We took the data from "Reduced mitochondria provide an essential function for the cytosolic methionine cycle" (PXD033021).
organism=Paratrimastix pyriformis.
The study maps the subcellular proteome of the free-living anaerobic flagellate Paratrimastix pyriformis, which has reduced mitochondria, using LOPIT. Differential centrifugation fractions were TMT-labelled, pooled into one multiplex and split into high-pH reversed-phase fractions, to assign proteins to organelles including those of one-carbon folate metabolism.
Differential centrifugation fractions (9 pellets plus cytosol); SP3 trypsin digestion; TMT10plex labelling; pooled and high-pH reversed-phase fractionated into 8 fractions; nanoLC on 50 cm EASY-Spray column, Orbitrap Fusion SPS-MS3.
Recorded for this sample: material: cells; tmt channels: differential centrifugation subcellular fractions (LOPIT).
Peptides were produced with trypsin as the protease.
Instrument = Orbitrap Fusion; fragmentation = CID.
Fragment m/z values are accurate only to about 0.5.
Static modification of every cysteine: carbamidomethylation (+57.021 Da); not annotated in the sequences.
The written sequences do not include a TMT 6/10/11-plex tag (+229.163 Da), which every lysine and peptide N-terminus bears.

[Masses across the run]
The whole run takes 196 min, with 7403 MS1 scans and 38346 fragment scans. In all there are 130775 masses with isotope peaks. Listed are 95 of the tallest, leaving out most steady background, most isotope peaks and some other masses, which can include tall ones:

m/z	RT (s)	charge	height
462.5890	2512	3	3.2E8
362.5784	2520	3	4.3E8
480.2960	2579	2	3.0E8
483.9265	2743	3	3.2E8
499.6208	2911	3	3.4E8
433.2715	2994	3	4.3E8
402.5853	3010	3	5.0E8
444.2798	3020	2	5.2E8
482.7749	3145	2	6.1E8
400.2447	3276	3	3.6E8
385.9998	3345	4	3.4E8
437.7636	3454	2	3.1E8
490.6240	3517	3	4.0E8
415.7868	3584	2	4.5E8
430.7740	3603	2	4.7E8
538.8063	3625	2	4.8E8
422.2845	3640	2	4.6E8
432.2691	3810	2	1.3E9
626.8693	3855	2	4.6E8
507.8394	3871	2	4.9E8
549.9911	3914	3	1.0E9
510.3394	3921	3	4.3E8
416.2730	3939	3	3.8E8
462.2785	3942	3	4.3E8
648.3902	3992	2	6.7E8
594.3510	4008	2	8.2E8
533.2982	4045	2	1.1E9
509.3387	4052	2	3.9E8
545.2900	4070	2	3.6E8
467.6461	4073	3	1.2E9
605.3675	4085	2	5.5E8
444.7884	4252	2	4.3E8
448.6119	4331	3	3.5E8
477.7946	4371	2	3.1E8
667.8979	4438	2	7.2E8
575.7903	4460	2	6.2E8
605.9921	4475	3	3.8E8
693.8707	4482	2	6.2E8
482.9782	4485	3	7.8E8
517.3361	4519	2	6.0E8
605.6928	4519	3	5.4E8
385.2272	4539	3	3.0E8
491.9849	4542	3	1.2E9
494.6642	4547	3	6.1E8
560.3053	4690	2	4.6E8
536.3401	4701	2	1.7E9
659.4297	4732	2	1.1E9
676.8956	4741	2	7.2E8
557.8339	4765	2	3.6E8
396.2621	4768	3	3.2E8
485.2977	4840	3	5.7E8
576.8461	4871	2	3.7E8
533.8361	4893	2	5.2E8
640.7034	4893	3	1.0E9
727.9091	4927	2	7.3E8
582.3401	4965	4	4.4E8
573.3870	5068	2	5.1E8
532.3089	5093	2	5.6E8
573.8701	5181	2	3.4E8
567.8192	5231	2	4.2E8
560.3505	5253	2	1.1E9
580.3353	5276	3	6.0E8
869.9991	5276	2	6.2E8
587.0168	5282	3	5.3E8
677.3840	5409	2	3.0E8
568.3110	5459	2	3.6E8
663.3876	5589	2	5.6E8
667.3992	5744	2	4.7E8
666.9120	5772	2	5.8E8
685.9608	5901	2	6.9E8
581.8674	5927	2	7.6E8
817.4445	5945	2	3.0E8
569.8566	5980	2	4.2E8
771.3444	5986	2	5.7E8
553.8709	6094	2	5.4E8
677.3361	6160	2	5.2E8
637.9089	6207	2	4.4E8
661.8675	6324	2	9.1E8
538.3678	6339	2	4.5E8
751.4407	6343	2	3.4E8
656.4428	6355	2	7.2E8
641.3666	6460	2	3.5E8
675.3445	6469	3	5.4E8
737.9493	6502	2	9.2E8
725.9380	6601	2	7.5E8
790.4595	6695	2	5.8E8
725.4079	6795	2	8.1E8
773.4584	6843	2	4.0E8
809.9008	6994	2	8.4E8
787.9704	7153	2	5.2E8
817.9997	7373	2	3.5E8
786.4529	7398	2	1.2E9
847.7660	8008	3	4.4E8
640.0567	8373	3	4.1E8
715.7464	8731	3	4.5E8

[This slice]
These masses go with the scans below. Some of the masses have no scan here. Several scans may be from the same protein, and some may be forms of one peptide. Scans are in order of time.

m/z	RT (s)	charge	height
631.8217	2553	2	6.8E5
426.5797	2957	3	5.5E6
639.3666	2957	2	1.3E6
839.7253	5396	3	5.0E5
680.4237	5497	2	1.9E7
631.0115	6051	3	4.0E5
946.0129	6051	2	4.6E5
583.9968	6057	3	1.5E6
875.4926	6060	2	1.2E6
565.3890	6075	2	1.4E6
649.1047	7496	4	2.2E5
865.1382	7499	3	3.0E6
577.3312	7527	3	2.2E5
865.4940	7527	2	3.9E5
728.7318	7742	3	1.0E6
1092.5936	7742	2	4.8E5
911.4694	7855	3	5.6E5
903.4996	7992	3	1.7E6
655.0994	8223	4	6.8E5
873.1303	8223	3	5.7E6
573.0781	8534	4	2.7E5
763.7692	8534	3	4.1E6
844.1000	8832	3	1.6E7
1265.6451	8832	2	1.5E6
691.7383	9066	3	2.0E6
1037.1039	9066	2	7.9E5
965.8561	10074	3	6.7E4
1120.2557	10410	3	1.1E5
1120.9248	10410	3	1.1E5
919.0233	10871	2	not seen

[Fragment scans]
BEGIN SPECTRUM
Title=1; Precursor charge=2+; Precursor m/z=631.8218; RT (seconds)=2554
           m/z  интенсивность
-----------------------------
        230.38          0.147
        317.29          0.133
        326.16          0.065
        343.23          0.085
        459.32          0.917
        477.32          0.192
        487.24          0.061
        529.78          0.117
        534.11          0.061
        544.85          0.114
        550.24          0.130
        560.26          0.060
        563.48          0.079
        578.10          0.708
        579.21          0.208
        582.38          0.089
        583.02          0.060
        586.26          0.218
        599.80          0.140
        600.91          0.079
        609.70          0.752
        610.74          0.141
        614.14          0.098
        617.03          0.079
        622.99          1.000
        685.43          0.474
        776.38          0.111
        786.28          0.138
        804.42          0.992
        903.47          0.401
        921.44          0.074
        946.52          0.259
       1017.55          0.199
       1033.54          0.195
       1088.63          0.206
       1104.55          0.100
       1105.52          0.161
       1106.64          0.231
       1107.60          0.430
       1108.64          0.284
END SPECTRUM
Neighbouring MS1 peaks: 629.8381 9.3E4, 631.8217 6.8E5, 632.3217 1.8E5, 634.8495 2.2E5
Putative IDs:
1. SCTPEVNAR - 0.99
Fragment annotation:
| m/z | ion |
|---|---|
| 230.38 | y(4)++ |
| 317.29 | b(1) |
| 343.23 | y(3)-NH3 or y(6)++ |
| 459.32 | y(4) |
| 477.32 | b(2) |
| 550.24 | a(3) |
| 560.26 | b(3)-H2O |
| 622.99 | precursor-H2O++ |
| 685.43 | y(6) |
| 786.28 | y(7) or b(5)-H2O |
| 804.42 | b(5) |
| 903.47 | b(6) |
| 946.52 | y(8) |
| 1017.55 | b(7) |
| 1088.63 | b(8) |

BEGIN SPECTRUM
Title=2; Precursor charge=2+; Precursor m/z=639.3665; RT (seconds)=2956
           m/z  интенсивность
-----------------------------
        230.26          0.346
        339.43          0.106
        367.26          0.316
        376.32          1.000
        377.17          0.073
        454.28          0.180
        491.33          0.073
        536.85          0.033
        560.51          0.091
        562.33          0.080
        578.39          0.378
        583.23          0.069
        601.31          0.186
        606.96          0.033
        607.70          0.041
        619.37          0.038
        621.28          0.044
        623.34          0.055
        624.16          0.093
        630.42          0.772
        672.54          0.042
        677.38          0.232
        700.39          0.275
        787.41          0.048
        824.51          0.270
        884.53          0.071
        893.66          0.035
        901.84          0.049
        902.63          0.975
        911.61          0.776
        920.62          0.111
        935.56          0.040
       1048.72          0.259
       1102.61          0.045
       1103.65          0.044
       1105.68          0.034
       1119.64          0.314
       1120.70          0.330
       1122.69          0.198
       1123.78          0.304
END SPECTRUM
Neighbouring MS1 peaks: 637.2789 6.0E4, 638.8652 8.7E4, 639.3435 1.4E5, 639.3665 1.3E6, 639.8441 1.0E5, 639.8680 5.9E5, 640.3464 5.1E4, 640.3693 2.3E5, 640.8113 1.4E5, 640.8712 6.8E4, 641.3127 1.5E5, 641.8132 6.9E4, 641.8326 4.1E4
Putative IDs:
1. HSFVSDK - 0.99
Fragment annotation:
| m/z | ion |
|---|---|
| 339.43 | y(4)++ |
| 367.26 | b(1) |
| 376.32 | y(1) |
| 377.17 | y(1) isotope |
| 454.28 | b(2) |
| 491.33 | y(2) |
| 578.39 | y(3) |
| 583.23 | b(3)-H2O |
| 601.31 | b(3) |
| 630.42 | precursor-H2O++ |
| 677.38 | y(4) |
| 700.39 | b(4) |
| 787.41 | b(5) |
| 824.51 | y(5) |
| 884.53 | b(6)-H2O |
| 893.66 | y(6)-H2O |
| 902.63 | b(6) |
| 911.61 | y(6) |

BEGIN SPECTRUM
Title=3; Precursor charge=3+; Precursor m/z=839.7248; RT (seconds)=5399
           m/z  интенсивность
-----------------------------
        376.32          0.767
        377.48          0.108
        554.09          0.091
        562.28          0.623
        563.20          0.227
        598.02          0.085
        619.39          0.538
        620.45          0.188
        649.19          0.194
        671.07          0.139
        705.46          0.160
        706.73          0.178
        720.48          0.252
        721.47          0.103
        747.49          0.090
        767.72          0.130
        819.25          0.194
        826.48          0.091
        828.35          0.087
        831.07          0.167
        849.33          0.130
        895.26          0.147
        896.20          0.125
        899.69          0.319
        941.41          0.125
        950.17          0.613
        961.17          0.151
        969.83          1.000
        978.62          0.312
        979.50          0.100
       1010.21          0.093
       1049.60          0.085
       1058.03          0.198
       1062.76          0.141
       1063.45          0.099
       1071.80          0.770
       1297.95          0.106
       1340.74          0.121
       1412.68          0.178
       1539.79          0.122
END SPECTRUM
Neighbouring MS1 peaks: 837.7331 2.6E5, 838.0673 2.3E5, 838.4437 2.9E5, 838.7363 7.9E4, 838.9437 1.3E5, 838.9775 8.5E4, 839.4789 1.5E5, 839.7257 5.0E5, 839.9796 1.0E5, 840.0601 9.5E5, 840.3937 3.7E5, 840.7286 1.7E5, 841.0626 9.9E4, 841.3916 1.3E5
Putative IDs:
1. YNEMQNSDEAQEETGWK - 0.99
Fragment annotation:
| m/z | ion |
|---|---|
| 376.32 | y(1) |
| 377.48 | y(1) isotope |
| 554.09 | y(7)++ |
| 562.28 | y(2) |
| 563.20 | y(2) isotope |
| 619.39 | y(3) |
| 620.45 | y(3) isotope |
| 671.07 | b(9)++ |
| 706.73 | b(10)++ |
| 720.48 | y(4) |
| 721.47 | y(4) isotope |
| 849.33 | y(5) |
| 895.26 | b(5) |
| 899.69 | b(13)++ |
| 950.17 | b(14)++ |
| 969.83 | b(15)-H2O++ |
| 978.62 | y(6) or b(15)++ |
| 1063.45 | y(16)++ |
| 1071.80 | b(16)++ |
| 1340.74 | b(9) |
| 1539.79 | b(11) |

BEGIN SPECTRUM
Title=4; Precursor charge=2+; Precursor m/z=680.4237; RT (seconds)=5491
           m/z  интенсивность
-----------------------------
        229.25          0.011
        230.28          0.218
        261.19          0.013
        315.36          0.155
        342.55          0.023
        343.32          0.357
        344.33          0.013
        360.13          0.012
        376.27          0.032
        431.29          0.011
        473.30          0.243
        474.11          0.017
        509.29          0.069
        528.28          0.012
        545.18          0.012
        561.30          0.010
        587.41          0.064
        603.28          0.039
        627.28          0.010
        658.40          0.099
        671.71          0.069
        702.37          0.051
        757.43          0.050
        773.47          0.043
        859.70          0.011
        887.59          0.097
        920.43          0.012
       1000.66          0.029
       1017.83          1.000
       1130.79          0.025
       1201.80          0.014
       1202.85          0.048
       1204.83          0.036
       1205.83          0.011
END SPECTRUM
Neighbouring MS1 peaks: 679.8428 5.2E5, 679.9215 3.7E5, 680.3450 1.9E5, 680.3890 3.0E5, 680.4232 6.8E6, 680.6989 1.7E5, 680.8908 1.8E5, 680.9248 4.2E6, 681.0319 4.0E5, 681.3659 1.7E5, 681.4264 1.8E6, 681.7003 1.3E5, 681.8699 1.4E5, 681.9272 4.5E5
Putative IDs:
1. LAFPTPQK - 0.30
2. something else - 0.70
Fragment annotation:
| m/z | ion |
|---|---|
| 315.36 | a(1) |
| 343.32 | b(1) |
| 376.27 | y(1) |
| 509.29 | y(7)++ |
| 658.40 | b(4) |
| 702.37 | y(4) |
| 1000.66 | y(7)-NH3 |
| 1017.83 | y(7) |

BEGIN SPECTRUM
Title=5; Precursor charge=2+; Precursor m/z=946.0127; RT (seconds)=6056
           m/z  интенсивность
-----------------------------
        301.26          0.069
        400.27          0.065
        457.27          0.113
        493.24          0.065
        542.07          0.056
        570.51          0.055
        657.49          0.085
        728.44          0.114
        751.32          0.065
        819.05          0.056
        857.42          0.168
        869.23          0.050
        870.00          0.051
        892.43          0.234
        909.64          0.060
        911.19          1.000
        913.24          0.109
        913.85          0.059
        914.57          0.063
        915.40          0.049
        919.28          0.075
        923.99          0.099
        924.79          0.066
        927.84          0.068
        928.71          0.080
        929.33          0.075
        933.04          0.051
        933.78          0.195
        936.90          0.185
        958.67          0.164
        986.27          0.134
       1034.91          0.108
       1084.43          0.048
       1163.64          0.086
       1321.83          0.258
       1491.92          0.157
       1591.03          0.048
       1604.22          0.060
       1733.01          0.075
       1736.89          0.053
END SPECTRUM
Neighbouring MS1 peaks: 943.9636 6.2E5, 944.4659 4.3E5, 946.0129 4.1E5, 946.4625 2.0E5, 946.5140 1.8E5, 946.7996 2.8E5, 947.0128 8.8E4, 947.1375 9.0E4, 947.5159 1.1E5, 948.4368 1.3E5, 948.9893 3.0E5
Putative IDs:
1. AVGISAETPCSSLTLR - 0.99
Fragment annotation:
| m/z | ion |
|---|---|
| 301.26 | b(1) |
| 400.27 | b(2) |
| 457.27 | b(3) |
| 570.51 | b(4) |
| 657.49 | b(5) |
| 728.44 | b(6) |
| 857.42 | b(7) |
| 933.78 | y(8) |
| 936.90 | precursor-H2O++ |
| 958.67 | b(8) |
| 1163.64 | y(10) |
| 1321.83 | y(12) |
| 1491.92 | y(14) |
| 1591.03 | y(15) |

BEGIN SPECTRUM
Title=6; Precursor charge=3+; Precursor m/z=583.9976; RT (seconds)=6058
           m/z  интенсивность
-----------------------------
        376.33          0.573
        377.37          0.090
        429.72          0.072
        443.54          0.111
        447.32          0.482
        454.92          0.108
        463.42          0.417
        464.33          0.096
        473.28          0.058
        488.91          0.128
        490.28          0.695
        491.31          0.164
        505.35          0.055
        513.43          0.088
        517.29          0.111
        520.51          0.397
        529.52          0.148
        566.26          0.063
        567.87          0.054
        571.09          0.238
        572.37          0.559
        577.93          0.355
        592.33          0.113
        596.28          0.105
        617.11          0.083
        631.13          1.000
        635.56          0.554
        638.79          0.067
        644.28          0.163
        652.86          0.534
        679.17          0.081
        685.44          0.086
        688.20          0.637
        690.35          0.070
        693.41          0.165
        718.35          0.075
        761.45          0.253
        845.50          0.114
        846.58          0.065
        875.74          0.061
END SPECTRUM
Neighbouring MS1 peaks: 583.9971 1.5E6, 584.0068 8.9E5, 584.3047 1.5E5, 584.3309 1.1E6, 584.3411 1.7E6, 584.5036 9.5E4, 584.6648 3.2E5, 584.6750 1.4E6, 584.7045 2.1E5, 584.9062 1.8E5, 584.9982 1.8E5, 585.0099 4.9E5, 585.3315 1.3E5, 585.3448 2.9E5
Putative IDs:
1. LGLATCMGQVNK - 0.90
Fragment annotation:
| m/z | ion |
|---|---|
| 376.33 | y(1) |
| 377.37 | y(1) isotope |
| 473.28 | y(2)-NH3 |
| 488.91 | b(7)++ |
| 490.28 | y(2) |
| 491.31 | y(2) isotope |
| 513.43 | b(3) |
| 517.29 | b(8)++ |
| 566.26 | b(4)-H2O |
| 572.37 | b(9)-H2O++ or y(3)-NH3 |
| 577.93 | precursor-H2O+++ |
| 631.13 | b(10)++ |
| 679.17 | b(11)-H2O++ |
| 685.44 | b(5) |
| 688.20 | b(11)++ |
| 845.50 | b(6) |
| 846.58 | b(6) isotope |

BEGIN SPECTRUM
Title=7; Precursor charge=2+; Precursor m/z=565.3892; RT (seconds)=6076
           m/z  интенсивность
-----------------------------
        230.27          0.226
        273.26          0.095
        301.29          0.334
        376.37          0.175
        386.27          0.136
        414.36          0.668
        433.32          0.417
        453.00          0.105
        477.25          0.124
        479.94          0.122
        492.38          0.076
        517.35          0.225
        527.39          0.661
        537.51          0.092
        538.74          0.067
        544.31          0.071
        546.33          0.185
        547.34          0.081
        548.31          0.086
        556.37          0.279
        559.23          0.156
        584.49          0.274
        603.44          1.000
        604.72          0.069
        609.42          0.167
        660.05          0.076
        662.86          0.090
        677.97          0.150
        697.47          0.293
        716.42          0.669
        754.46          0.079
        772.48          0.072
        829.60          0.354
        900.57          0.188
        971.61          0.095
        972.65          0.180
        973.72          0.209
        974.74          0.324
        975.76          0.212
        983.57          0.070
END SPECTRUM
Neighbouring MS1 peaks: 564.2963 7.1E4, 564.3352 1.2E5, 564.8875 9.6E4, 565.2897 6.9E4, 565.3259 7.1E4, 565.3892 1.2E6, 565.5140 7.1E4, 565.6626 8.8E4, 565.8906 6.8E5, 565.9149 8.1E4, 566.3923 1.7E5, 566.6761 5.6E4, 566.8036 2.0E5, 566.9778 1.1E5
Putative IDs:
1. ALLGLGK - 0.99
Fragment annotation:
| m/z | ion |
|---|---|
| 273.26 | a(1) |
| 301.29 | b(1) |
| 376.37 | y(1) |
| 386.27 | a(2) |
| 414.36 | b(2) |
| 433.32 | y(2) |
| 527.39 | b(3) |
| 546.33 | y(3) |
| 547.34 | y(3) isotope |
| 556.37 | precursor-H2O++ |
| 584.49 | b(4) |
| 603.44 | y(4) |
| 697.47 | b(5) |
| 716.42 | y(5) |
| 754.46 | b(6) |
| 829.60 | y(6) |

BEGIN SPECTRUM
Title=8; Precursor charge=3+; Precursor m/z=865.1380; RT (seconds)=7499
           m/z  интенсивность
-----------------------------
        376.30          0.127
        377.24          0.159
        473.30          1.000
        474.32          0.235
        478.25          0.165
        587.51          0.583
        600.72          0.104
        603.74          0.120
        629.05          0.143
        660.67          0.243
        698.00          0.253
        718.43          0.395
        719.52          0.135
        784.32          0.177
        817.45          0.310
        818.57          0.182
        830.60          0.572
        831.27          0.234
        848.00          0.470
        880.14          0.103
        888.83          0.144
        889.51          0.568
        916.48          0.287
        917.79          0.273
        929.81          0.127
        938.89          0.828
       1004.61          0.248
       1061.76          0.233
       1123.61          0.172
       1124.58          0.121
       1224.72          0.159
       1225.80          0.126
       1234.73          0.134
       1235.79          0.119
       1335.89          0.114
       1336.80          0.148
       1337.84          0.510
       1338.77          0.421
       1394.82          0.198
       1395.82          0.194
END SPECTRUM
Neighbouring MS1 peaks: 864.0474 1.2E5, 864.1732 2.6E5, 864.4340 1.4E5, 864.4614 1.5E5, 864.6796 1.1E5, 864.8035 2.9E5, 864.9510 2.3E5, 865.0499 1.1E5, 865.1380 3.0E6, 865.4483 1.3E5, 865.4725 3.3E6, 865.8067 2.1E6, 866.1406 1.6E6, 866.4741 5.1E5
Putative IDs:
1. AQVDTTDYTLGPSVVVMNPK - 0.99
Fragment annotation:
| m/z | ion |
|---|---|
| 376.30 | y(1) |
| 473.30 | y(2) |
| 474.32 | y(2) isotope |
| 587.51 | y(3) |
| 600.72 | y(9)++ |
| 629.05 | y(10)++ |
| 660.67 | b(10)-H2O++ |
| 698.00 | b(11)++ |
| 718.43 | y(4) |
| 719.52 | y(4) isotope |
| 817.45 | y(5) |
| 818.57 | y(5) isotope |
| 830.60 | b(14)-H2O++ |
| 880.14 | b(15)-H2O++ |
| 888.83 | b(15)++ |
| 916.48 | y(6) |
| 929.81 | b(16)-H2O++ |
| 938.89 | b(16)++ |
| 1123.61 | b(8) |
| 1124.58 | b(8) isotope |
| 1224.72 | b(9) |
| 1225.80 | b(9) isotope |
| 1337.84 | b(10) |
| 1338.77 | b(10) isotope |
| 1394.82 | b(11) |
| 1395.82 | b(11) isotope |

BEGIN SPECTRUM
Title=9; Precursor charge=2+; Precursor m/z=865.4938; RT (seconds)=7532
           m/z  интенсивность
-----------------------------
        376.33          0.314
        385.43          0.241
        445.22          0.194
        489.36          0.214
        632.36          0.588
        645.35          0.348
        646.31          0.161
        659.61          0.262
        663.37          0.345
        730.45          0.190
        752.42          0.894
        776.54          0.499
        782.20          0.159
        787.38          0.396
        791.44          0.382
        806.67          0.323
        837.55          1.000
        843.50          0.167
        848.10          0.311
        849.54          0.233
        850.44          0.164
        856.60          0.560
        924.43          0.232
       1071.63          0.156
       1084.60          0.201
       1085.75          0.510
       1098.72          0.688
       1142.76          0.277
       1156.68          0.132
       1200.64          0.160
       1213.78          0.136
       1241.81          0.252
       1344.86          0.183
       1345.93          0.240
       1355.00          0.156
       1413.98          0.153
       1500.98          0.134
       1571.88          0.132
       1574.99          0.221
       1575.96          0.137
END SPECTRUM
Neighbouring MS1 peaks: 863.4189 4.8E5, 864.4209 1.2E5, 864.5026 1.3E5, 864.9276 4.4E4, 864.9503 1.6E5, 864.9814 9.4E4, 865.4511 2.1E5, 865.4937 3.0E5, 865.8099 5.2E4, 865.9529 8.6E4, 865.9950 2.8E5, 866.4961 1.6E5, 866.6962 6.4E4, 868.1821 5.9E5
Putative IDs:
1. SSLDYEFAVLK - 0.99
Fragment annotation:
| m/z | ion |
|---|---|
| 376.33 | y(1) or a(2) |
| 489.36 | y(2) or a(3) |
| 632.36 | b(4) |
| 659.61 | y(4) |
| 806.67 | y(5) |
| 856.60 | precursor-H2O++ |
| 924.43 | b(6) |
| 1071.63 | b(7) |
| 1098.72 | y(7) |
| 1142.76 | b(8) |
| 1213.78 | y(8) |
| 1241.81 | b(9) |
| 1355.00 | b(10) |
| 1413.98 | y(10) |

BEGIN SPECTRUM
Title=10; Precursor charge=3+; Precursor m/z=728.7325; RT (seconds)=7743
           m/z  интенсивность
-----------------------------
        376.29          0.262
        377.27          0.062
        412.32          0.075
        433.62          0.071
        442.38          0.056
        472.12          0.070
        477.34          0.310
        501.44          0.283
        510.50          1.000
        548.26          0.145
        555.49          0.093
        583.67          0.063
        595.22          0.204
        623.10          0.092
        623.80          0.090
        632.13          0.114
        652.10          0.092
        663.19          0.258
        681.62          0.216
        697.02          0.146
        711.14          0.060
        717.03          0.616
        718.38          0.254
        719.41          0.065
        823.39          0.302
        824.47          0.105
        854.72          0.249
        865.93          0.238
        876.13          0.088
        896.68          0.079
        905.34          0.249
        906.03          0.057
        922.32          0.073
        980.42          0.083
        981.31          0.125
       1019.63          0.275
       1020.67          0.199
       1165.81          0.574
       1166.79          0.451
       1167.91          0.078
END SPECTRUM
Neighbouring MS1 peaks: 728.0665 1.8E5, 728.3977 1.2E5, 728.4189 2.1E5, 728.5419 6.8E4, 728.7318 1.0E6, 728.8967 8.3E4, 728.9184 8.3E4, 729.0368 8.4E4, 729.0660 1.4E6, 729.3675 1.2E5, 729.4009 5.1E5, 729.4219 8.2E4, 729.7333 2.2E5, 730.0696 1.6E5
Putative IDs:
1. IVLYFDGQPVCDATK - 0.99
Fragment annotation:
| m/z | ion |
|---|---|
| 376.29 | y(1) |
| 377.27 | y(1) isotope |
| 412.32 | y(5)++ |
| 442.38 | b(2) |
| 477.34 | y(2) |
| 501.44 | y(7)-H2O++ |
| 510.50 | y(7)++ |
| 548.26 | y(3) |
| 555.49 | b(3) |
| 583.67 | b(8)++ |
| 623.10 | b(9)-H2O++ |
| 632.13 | b(9)++ |
| 663.19 | y(4) |
| 681.62 | b(10)++ |
| 718.38 | b(4) |
| 719.41 | b(4) isotope |
| 823.39 | y(5) |
| 824.47 | y(5) isotope |
| 854.72 | b(13)++ |
| 905.34 | b(14)++ or y(6)-NH3 |
| 922.32 | y(6) |
| 980.42 | b(6) |
| 1019.63 | y(7) |
| 1020.67 | y(7) isotope |
| 1165.81 | b(8) |
| 1166.79 | b(8) isotope |

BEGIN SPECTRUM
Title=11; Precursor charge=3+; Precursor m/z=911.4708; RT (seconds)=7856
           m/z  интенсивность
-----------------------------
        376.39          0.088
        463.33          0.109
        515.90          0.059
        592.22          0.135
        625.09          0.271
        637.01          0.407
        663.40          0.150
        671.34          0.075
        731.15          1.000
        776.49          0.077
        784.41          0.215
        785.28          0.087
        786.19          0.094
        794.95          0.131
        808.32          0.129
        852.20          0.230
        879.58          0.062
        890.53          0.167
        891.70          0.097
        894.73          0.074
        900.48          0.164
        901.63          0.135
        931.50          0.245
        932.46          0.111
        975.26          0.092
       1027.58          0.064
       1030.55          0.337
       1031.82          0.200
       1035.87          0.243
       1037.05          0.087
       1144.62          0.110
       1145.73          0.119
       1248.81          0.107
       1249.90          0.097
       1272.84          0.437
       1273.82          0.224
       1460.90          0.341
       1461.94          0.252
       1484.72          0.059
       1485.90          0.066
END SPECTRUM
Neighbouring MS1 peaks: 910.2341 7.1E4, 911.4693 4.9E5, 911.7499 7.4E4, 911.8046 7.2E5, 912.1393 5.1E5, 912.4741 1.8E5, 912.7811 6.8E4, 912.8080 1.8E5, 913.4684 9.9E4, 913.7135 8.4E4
Putative IDs:
1. NPDDIFVNQPDPNFNLAESK - 0.99
Fragment annotation:
| m/z | ion |
|---|---|
| 376.39 | y(1) |
| 463.33 | y(2) |
| 515.90 | b(7)++ |
| 625.09 | y(9)++ |
| 637.01 | b(9)++ |
| 663.40 | y(4) |
| 671.34 | b(4) |
| 731.15 | y(11)++ |
| 776.49 | y(5) |
| 784.41 | b(5) |
| 785.28 | b(5) isotope |
| 794.95 | y(12)++ |
| 852.20 | y(13)++ |
| 890.53 | y(6) |
| 891.70 | y(6) isotope |
| 931.50 | b(6) |
| 932.46 | b(6) isotope |
| 975.26 | y(15)++ |
| 1030.55 | b(7) |
| 1031.82 | y(16)++ |
| 1035.87 | b(16)++ |
| 1144.62 | b(8) |
| 1248.81 | y(9) |
| 1249.90 | y(9) isotope |
| 1272.84 | b(9) |
| 1273.82 | b(9) isotope |
| 1460.90 | y(11) |
| 1461.94 | y(11) isotope |
| 1484.72 | b(11) |
| 1485.90 | b(11) isotope |

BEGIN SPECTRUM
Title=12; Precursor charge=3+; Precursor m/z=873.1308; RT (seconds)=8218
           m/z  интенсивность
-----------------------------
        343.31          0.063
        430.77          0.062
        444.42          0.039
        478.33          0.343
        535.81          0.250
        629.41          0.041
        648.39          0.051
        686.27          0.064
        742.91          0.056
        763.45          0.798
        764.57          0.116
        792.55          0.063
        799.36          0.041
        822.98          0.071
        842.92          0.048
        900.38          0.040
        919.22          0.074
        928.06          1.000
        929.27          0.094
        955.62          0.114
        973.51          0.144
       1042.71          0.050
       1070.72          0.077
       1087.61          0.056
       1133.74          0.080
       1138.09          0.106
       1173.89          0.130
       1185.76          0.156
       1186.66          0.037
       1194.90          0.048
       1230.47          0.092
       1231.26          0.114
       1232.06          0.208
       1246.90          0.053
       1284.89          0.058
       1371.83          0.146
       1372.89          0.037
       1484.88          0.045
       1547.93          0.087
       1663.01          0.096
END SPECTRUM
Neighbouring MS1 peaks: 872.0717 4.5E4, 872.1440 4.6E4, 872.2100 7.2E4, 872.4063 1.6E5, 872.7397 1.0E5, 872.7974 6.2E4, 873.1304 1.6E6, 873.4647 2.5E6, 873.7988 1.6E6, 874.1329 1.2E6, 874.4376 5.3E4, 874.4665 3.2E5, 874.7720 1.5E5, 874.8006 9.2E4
Putative IDs:
1. LTGFDPLCISVDDYYKPR - 0.99
Fragment annotation:
| m/z | ion |
|---|---|
| 343.31 | b(1) |
| 444.42 | b(2) |
| 478.33 | y(5)++ |
| 535.81 | y(6)++ |
| 629.41 | y(3) |
| 648.39 | b(4) |
| 742.91 | y(10)++ |
| 763.45 | b(5) |
| 764.57 | b(5) isotope |
| 792.55 | y(4) |
| 919.22 | y(13)-H2O++ |
| 928.06 | y(13)++ |
| 955.62 | y(5) |
| 973.51 | b(7) |
| 1070.72 | y(6) |
| 1087.61 | y(16)++ |
| 1133.74 | b(8) |
| 1138.09 | y(17)++ |
| 1173.89 | b(16)++ |
| 1185.76 | y(7) |
| 1186.66 | y(7) isotope |
| 1246.90 | b(9) |
| 1284.89 | y(8) |
| 1371.83 | y(9) |
| 1372.89 | y(9) isotope |
| 1484.88 | y(10) |
| 1547.93 | b(12) |
| 1663.01 | b(13) |

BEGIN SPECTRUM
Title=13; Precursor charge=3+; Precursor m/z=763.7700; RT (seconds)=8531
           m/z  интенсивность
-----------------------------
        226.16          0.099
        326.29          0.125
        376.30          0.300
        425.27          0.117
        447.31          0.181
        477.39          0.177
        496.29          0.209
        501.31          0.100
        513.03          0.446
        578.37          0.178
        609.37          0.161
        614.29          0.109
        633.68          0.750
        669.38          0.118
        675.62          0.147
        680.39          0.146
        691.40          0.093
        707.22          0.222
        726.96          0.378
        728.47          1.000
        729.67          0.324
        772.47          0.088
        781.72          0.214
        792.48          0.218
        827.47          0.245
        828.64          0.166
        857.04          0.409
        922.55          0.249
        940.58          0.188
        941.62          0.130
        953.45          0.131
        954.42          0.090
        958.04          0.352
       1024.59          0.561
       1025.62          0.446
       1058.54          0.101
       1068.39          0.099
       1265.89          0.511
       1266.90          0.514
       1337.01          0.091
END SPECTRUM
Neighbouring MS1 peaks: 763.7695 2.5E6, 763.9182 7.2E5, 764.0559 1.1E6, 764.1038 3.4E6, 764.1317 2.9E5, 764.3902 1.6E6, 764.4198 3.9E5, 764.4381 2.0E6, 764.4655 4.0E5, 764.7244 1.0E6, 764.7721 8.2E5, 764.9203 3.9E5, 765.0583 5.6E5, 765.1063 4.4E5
Putative IDs:
1. AAEINPQAPEVLFALAHLR - 0.99
Fragment annotation:
| m/z | ion |
|---|---|
| 425.27 | y(3) |
| 477.39 | b(7)++ |
| 496.29 | y(4) |
| 501.31 | b(3) |
| 513.03 | b(8)++ |
| 609.37 | y(5) |
| 614.29 | b(4) |
| 633.68 | y(11)++ |
| 669.38 | y(12)++ |
| 675.62 | b(11)++ |
| 680.39 | y(6) |
| 728.47 | b(5) |
| 772.47 | y(14)-H2O++ |
| 781.72 | y(14)++ |
| 827.47 | y(7) |
| 828.64 | y(7) isotope |
| 922.55 | y(8)-H2O |
| 940.58 | y(8) |
| 941.62 | y(8) isotope |
| 953.45 | b(7) |
| 954.42 | b(7) isotope |
| 1024.59 | b(8) |
| 1025.62 | b(8) isotope |
| 1058.54 | b(18)++ |
| 1265.89 | y(11) |

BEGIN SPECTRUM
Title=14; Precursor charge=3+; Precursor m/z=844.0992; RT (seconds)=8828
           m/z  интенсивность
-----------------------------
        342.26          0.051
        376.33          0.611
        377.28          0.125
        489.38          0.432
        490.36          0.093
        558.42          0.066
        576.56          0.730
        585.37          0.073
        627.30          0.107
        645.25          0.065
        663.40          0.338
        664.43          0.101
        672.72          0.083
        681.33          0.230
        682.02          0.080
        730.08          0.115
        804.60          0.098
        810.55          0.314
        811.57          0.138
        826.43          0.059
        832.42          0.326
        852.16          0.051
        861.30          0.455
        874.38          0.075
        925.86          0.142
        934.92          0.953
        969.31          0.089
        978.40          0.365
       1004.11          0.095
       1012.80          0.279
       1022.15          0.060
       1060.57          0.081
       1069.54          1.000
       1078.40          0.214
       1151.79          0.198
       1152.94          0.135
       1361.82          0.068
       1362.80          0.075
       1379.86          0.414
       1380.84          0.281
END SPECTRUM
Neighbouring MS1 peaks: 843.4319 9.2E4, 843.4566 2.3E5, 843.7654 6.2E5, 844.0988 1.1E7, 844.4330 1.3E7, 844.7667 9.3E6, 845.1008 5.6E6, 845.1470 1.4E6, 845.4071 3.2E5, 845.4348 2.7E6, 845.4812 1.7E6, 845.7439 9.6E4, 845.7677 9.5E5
Putative IDs:
1. LLECESDDSTPMLFSSLK - 0.99
Fragment annotation:
| m/z | ion |
|---|---|
| 376.33 | y(1) |
| 377.28 | y(1) isotope |
| 489.38 | y(2) |
| 490.36 | y(2) isotope |
| 558.42 | y(3)-H2O |
| 576.56 | y(3) |
| 585.37 | b(3) |
| 627.30 | y(9)++ |
| 663.40 | y(4) |
| 664.43 | y(4) isotope |
| 681.33 | b(10)-H2O++ |
| 730.08 | b(11)-H2O++ |
| 804.60 | b(12)++ |
| 810.55 | y(5) |
| 811.57 | y(5) isotope |
| 852.16 | b(13)-H2O++ |
| 861.30 | b(13)++ |
| 874.38 | b(5) |
| 934.92 | b(14)++ |
| 969.31 | b(15)-H2O++ |
| 978.40 | b(15)++ |
| 1012.80 | b(16)-H2O++ |
| 1078.40 | b(17)++ |
| 1151.79 | y(8) |
| 1152.94 | y(8) isotope |
| 1361.82 | b(10)-H2O |
| 1379.86 | b(10) |
| 1380.84 | b(10) isotope |

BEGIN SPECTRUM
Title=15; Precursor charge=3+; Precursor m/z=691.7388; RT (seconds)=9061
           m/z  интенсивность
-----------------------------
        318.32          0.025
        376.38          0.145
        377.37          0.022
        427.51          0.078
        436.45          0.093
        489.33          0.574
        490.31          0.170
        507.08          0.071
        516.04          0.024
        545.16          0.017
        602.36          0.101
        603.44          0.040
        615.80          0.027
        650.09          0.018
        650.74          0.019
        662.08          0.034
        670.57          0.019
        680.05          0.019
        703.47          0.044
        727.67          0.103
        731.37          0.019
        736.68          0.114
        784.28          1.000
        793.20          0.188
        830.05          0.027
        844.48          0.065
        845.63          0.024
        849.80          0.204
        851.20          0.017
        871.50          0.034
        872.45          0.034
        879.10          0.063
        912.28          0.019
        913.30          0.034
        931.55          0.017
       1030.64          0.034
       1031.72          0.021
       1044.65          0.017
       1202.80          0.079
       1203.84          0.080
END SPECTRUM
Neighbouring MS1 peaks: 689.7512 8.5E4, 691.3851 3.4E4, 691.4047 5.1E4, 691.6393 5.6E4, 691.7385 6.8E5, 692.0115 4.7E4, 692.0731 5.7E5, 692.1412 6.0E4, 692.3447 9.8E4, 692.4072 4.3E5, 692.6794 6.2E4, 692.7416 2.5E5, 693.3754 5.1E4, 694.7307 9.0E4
Putative IDs:
1. SIDWLSVGDPATIIK - 0.99
Fragment annotation:
| m/z | ion |
|---|---|
| 376.38 | y(1) |
| 377.37 | y(1) isotope |
| 436.45 | y(6)++ |
| 489.33 | y(2) |
| 490.31 | y(2) isotope |
| 516.04 | b(7)++ |
| 602.36 | y(3) |
| 603.44 | y(3) isotope |
| 703.47 | y(4) |
| 727.67 | b(12)-H2O++ |
| 731.37 | b(4) |
| 736.68 | b(12)++ |
| 784.28 | b(13)-H2O++ |
| 793.20 | b(13)++ |
| 844.48 | b(5) |
| 845.63 | b(5) isotope |
| 849.80 | b(14)++ |
| 871.50 | y(6) |
| 879.10 | y(14)++ |
| 931.55 | b(6) |
| 1030.64 | b(7) |
| 1031.72 | b(7) isotope |
| 1202.80 | b(9) |

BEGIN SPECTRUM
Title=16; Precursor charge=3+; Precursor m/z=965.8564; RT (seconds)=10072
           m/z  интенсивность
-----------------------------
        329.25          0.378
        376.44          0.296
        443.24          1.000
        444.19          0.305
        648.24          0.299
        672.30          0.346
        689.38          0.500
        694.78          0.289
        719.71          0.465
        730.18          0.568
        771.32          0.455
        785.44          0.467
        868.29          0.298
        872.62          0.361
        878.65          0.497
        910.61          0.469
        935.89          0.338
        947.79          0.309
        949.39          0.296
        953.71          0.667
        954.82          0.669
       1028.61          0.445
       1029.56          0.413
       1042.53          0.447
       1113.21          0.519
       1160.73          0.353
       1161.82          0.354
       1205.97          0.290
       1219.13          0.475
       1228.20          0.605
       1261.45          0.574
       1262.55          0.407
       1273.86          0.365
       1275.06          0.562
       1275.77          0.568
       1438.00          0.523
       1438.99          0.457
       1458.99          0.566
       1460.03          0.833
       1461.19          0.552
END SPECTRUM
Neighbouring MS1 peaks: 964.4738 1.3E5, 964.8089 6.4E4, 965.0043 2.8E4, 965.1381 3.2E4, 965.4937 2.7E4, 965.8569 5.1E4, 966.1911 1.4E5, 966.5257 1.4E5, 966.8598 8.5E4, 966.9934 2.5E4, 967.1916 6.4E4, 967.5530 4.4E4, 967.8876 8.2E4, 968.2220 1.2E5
Putative IDs:
1. VTMQPLGGFLGGAPQALGWITQNPGR - 0.90
Fragment annotation:
| m/z | ion |
|---|---|
| 329.25 | y(3) or b(1) |
| 443.24 | y(4) |
| 444.19 | y(4) isotope |
| 672.30 | y(6) |
| 689.38 | b(4) |
| 694.78 | b(12)++ |
| 719.71 | y(13)++ |
| 730.18 | b(13)++ |
| 785.44 | y(7) |
| 868.29 | y(17)++ |
| 1028.61 | y(9) |
| 1160.73 | b(9) |
| 1273.86 | b(10) |

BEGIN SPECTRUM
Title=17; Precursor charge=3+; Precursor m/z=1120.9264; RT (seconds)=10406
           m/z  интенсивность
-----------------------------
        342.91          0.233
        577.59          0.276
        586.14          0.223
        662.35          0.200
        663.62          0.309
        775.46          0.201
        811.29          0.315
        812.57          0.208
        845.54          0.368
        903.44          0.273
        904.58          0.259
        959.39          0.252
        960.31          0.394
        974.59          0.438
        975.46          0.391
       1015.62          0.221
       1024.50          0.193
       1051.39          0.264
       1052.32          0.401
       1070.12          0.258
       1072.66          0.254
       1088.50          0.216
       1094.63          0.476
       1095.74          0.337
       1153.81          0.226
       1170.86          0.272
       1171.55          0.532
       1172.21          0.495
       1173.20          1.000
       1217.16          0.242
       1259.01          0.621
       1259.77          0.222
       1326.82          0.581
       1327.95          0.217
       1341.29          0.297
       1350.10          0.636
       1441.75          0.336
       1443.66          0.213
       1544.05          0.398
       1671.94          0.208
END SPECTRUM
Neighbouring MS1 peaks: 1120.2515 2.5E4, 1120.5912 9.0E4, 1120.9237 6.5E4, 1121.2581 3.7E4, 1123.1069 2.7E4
Putative IDs:
1. LQVLQCTVSPDFAQTDPAALAQLASSLER picked at isotope +2 - 0.90
Fragment annotation:
| m/z | ion |
|---|---|
| 662.35 | y(6) |
| 775.46 | y(7) |
| 811.29 | b(5) |
| 903.44 | y(8) |
| 959.39 | b(15)++ |
| 974.59 | y(9) |
| 1051.39 | y(20)++ |
| 1072.66 | b(7) |
| 1094.63 | y(21)++ |
| 1153.81 | b(8)-H2O |
| 1171.55 | b(8) |
| 1326.82 | y(13) |
| 1327.95 | y(13) isotope |
| 1441.75 | y(14) |
| 1671.94 | b(13)-NH3 |

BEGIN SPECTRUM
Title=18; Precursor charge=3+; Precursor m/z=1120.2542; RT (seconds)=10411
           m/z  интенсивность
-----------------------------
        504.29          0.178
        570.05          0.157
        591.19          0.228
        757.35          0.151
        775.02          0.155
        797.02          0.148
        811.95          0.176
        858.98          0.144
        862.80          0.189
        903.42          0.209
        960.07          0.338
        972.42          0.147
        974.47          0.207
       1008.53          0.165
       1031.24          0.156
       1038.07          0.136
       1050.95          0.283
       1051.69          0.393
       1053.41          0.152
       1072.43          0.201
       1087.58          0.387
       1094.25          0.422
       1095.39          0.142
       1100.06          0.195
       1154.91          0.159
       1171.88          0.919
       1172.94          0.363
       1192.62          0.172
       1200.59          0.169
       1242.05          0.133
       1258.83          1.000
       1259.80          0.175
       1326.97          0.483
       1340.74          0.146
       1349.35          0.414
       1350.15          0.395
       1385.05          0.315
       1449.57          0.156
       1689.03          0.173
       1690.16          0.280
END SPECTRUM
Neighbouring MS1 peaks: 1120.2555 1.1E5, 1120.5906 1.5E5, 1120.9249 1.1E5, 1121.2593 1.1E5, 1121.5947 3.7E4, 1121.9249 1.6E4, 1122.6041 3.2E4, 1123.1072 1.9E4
Putative IDs:
1. LQVLQCTVSPDFAQTDPAALAQLASSLER - 0.90
Fragment annotation:
| m/z | ion |
|---|---|
| 504.29 | y(4) |
| 591.19 | y(5) |
| 757.35 | y(7)-H2O |
| 903.42 | y(8) |
| 974.47 | y(9) |
| 1050.95 | y(20)++ |
| 1072.43 | b(7) |
| 1087.58 | y(10) |
| 1094.25 | y(21)++ |
| 1171.88 | b(8) |
| 1172.94 | b(8) isotope |
| 1258.83 | b(9) |
| 1259.80 | b(9) isotope |
| 1326.97 | y(13) |
| 1349.35 | b(23)++ |
| 1385.05 | b(24)++ |
| 1689.03 | b(13) |

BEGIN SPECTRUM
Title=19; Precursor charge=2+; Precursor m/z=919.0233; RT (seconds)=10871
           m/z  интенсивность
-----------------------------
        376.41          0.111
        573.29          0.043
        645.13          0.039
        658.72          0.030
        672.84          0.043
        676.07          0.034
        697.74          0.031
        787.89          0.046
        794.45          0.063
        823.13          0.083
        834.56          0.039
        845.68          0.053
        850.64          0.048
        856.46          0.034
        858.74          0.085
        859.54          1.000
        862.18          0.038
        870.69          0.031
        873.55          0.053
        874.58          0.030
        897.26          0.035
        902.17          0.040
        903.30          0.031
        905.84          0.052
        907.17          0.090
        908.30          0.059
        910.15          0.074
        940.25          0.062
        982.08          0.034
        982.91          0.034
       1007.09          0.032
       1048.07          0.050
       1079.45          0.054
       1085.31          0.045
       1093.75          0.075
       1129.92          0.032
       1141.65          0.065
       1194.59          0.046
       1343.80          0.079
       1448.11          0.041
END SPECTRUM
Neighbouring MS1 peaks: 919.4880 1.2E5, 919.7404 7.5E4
Putative IDs: none found

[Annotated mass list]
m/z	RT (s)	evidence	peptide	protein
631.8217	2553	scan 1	SCTPEVNAR	F-box domain-containing protein (A0ABQ8UTY9)
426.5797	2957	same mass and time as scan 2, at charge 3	HSFVSDK	Transmembrane 9 superfamily member (A0ABQ8UI02)
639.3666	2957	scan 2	HSFVSDK	Transmembrane 9 superfamily member (A0ABQ8UI02)
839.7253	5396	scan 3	YNEMQNSDEAQEETGWK	Transmembrane 9 superfamily member (A0ABQ8UI02)
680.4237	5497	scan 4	LAFPTPQK (only a guess)	Uncharacterized protein (A0ABQ8UGK6), if the peptide is right
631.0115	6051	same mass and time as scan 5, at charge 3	AVGISAETPCSSLTLR	Serine/threonine-protein kinase CTR1 (A0ABQ8UKI7)
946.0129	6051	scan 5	AVGISAETPCSSLTLR	Serine/threonine-protein kinase CTR1 (A0ABQ8UKI7)
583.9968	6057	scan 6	LGLATCMGQVNK	Serine/threonine-protein kinase CTR1 (A0ABQ8UKI7)
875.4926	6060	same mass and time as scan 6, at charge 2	LGLATCMGQVNK	Serine/threonine-protein kinase CTR1 (A0ABQ8UKI7)
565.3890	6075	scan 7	ALLGLGK	F-box domain-containing protein (A0ABQ8UTY9)
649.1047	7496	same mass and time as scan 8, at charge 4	AQVDTTDYTLGPSVVVMNPK	F-box domain-containing protein (A0ABQ8UTY9)
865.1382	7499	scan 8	AQVDTTDYTLGPSVVVMNPK	F-box domain-containing protein (A0ABQ8UTY9)
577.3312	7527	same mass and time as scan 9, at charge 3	SSLDYEFAVLK	Serine/threonine-protein kinase CTR1 (A0ABQ8UKI7)
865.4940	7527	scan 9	SSLDYEFAVLK	Serine/threonine-protein kinase CTR1 (A0ABQ8UKI7)
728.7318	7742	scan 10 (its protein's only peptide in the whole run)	IVLYFDGQPVCDATK	Galectin (A0ABQ8UE05) (rests on one peptide)
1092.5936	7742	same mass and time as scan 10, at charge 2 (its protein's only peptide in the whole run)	IVLYFDGQPVCDATK	Galectin (A0ABQ8UE05) (rests on one peptide)
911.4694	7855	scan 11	NPDDIFVNQPDPNFNLAESK	Uncharacterized protein (A0ABQ8ULU6)
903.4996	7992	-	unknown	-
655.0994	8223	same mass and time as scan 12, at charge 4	LTGFDPLCISVDDYYKPR	Serine/threonine-protein kinase CTR1 (A0ABQ8UKI7)
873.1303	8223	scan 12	LTGFDPLCISVDDYYKPR	Serine/threonine-protein kinase CTR1 (A0ABQ8UKI7)
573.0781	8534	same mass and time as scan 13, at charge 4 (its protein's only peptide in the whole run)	AAEINPQAPEVLFALAHLR	Tetratricopeptide TPR1 (A0ABQ8UQU7) (rests on one peptide)
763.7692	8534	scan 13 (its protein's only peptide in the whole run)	AAEINPQAPEVLFALAHLR	Tetratricopeptide TPR1 (A0ABQ8UQU7) (rests on one peptide)
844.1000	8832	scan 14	LLECESDDSTPMLFSSLK	Transmembrane 9 superfamily member (A0ABQ8UI02)
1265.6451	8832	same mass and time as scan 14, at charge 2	LLECESDDSTPMLFSSLK	Transmembrane 9 superfamily member (A0ABQ8UI02)
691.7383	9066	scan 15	SIDWLSVGDPATIIK	Transmembrane 9 superfamily member (A0ABQ8UI02)
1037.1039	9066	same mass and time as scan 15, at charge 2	SIDWLSVGDPATIIK	Transmembrane 9 superfamily member (A0ABQ8UI02)
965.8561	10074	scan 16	VTMQPLGGFLGGAPQALGWITQNPGR	Uncharacterized protein (A0ABQ8ULU6)
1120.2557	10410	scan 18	LQVLQCTVSPDFAQTDPAALAQLASSLER	Uncharacterized protein (A0ABQ8UGK6)
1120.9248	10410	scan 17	LQVLQCTVSPDFAQTDPAALAQLASSLER picked at isotope +2	Uncharacterized protein (A0ABQ8UGK6)
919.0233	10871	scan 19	unknown	-

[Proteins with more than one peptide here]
- Scans 1, 7 and 8: 3 peptides of F-box domain-containing protein (PAPYR_1575, A0ABQ8UTY9). These scans cover residues 64-70, 238-257 and 268-276 of its 376 residues.
- Scans 2, 3, 14 and 15: 4 peptides of Transmembrane 9 superfamily member (PAPYR_7008, A0ABQ8UI02). These scans cover residues 97-114, 202-216, 240-246 and 333-349 of its 663 residues.
- Scans 5, 6, 9 and 12: 4 peptides of Serine/threonine-protein kinase CTR1 (PAPYR_4122, A0ABQ8UKI7). These scans cover residues 54-69, 2554-2565, 2639-2656 and 2815-2825 of its 2880 residues.
- Scans 11 and 16: 2 peptides of Uncharacterized protein (PAPYR_3539, A0ABQ8ULU6). These scans cover residues 94-119 and 979-998 of its 1072 residues.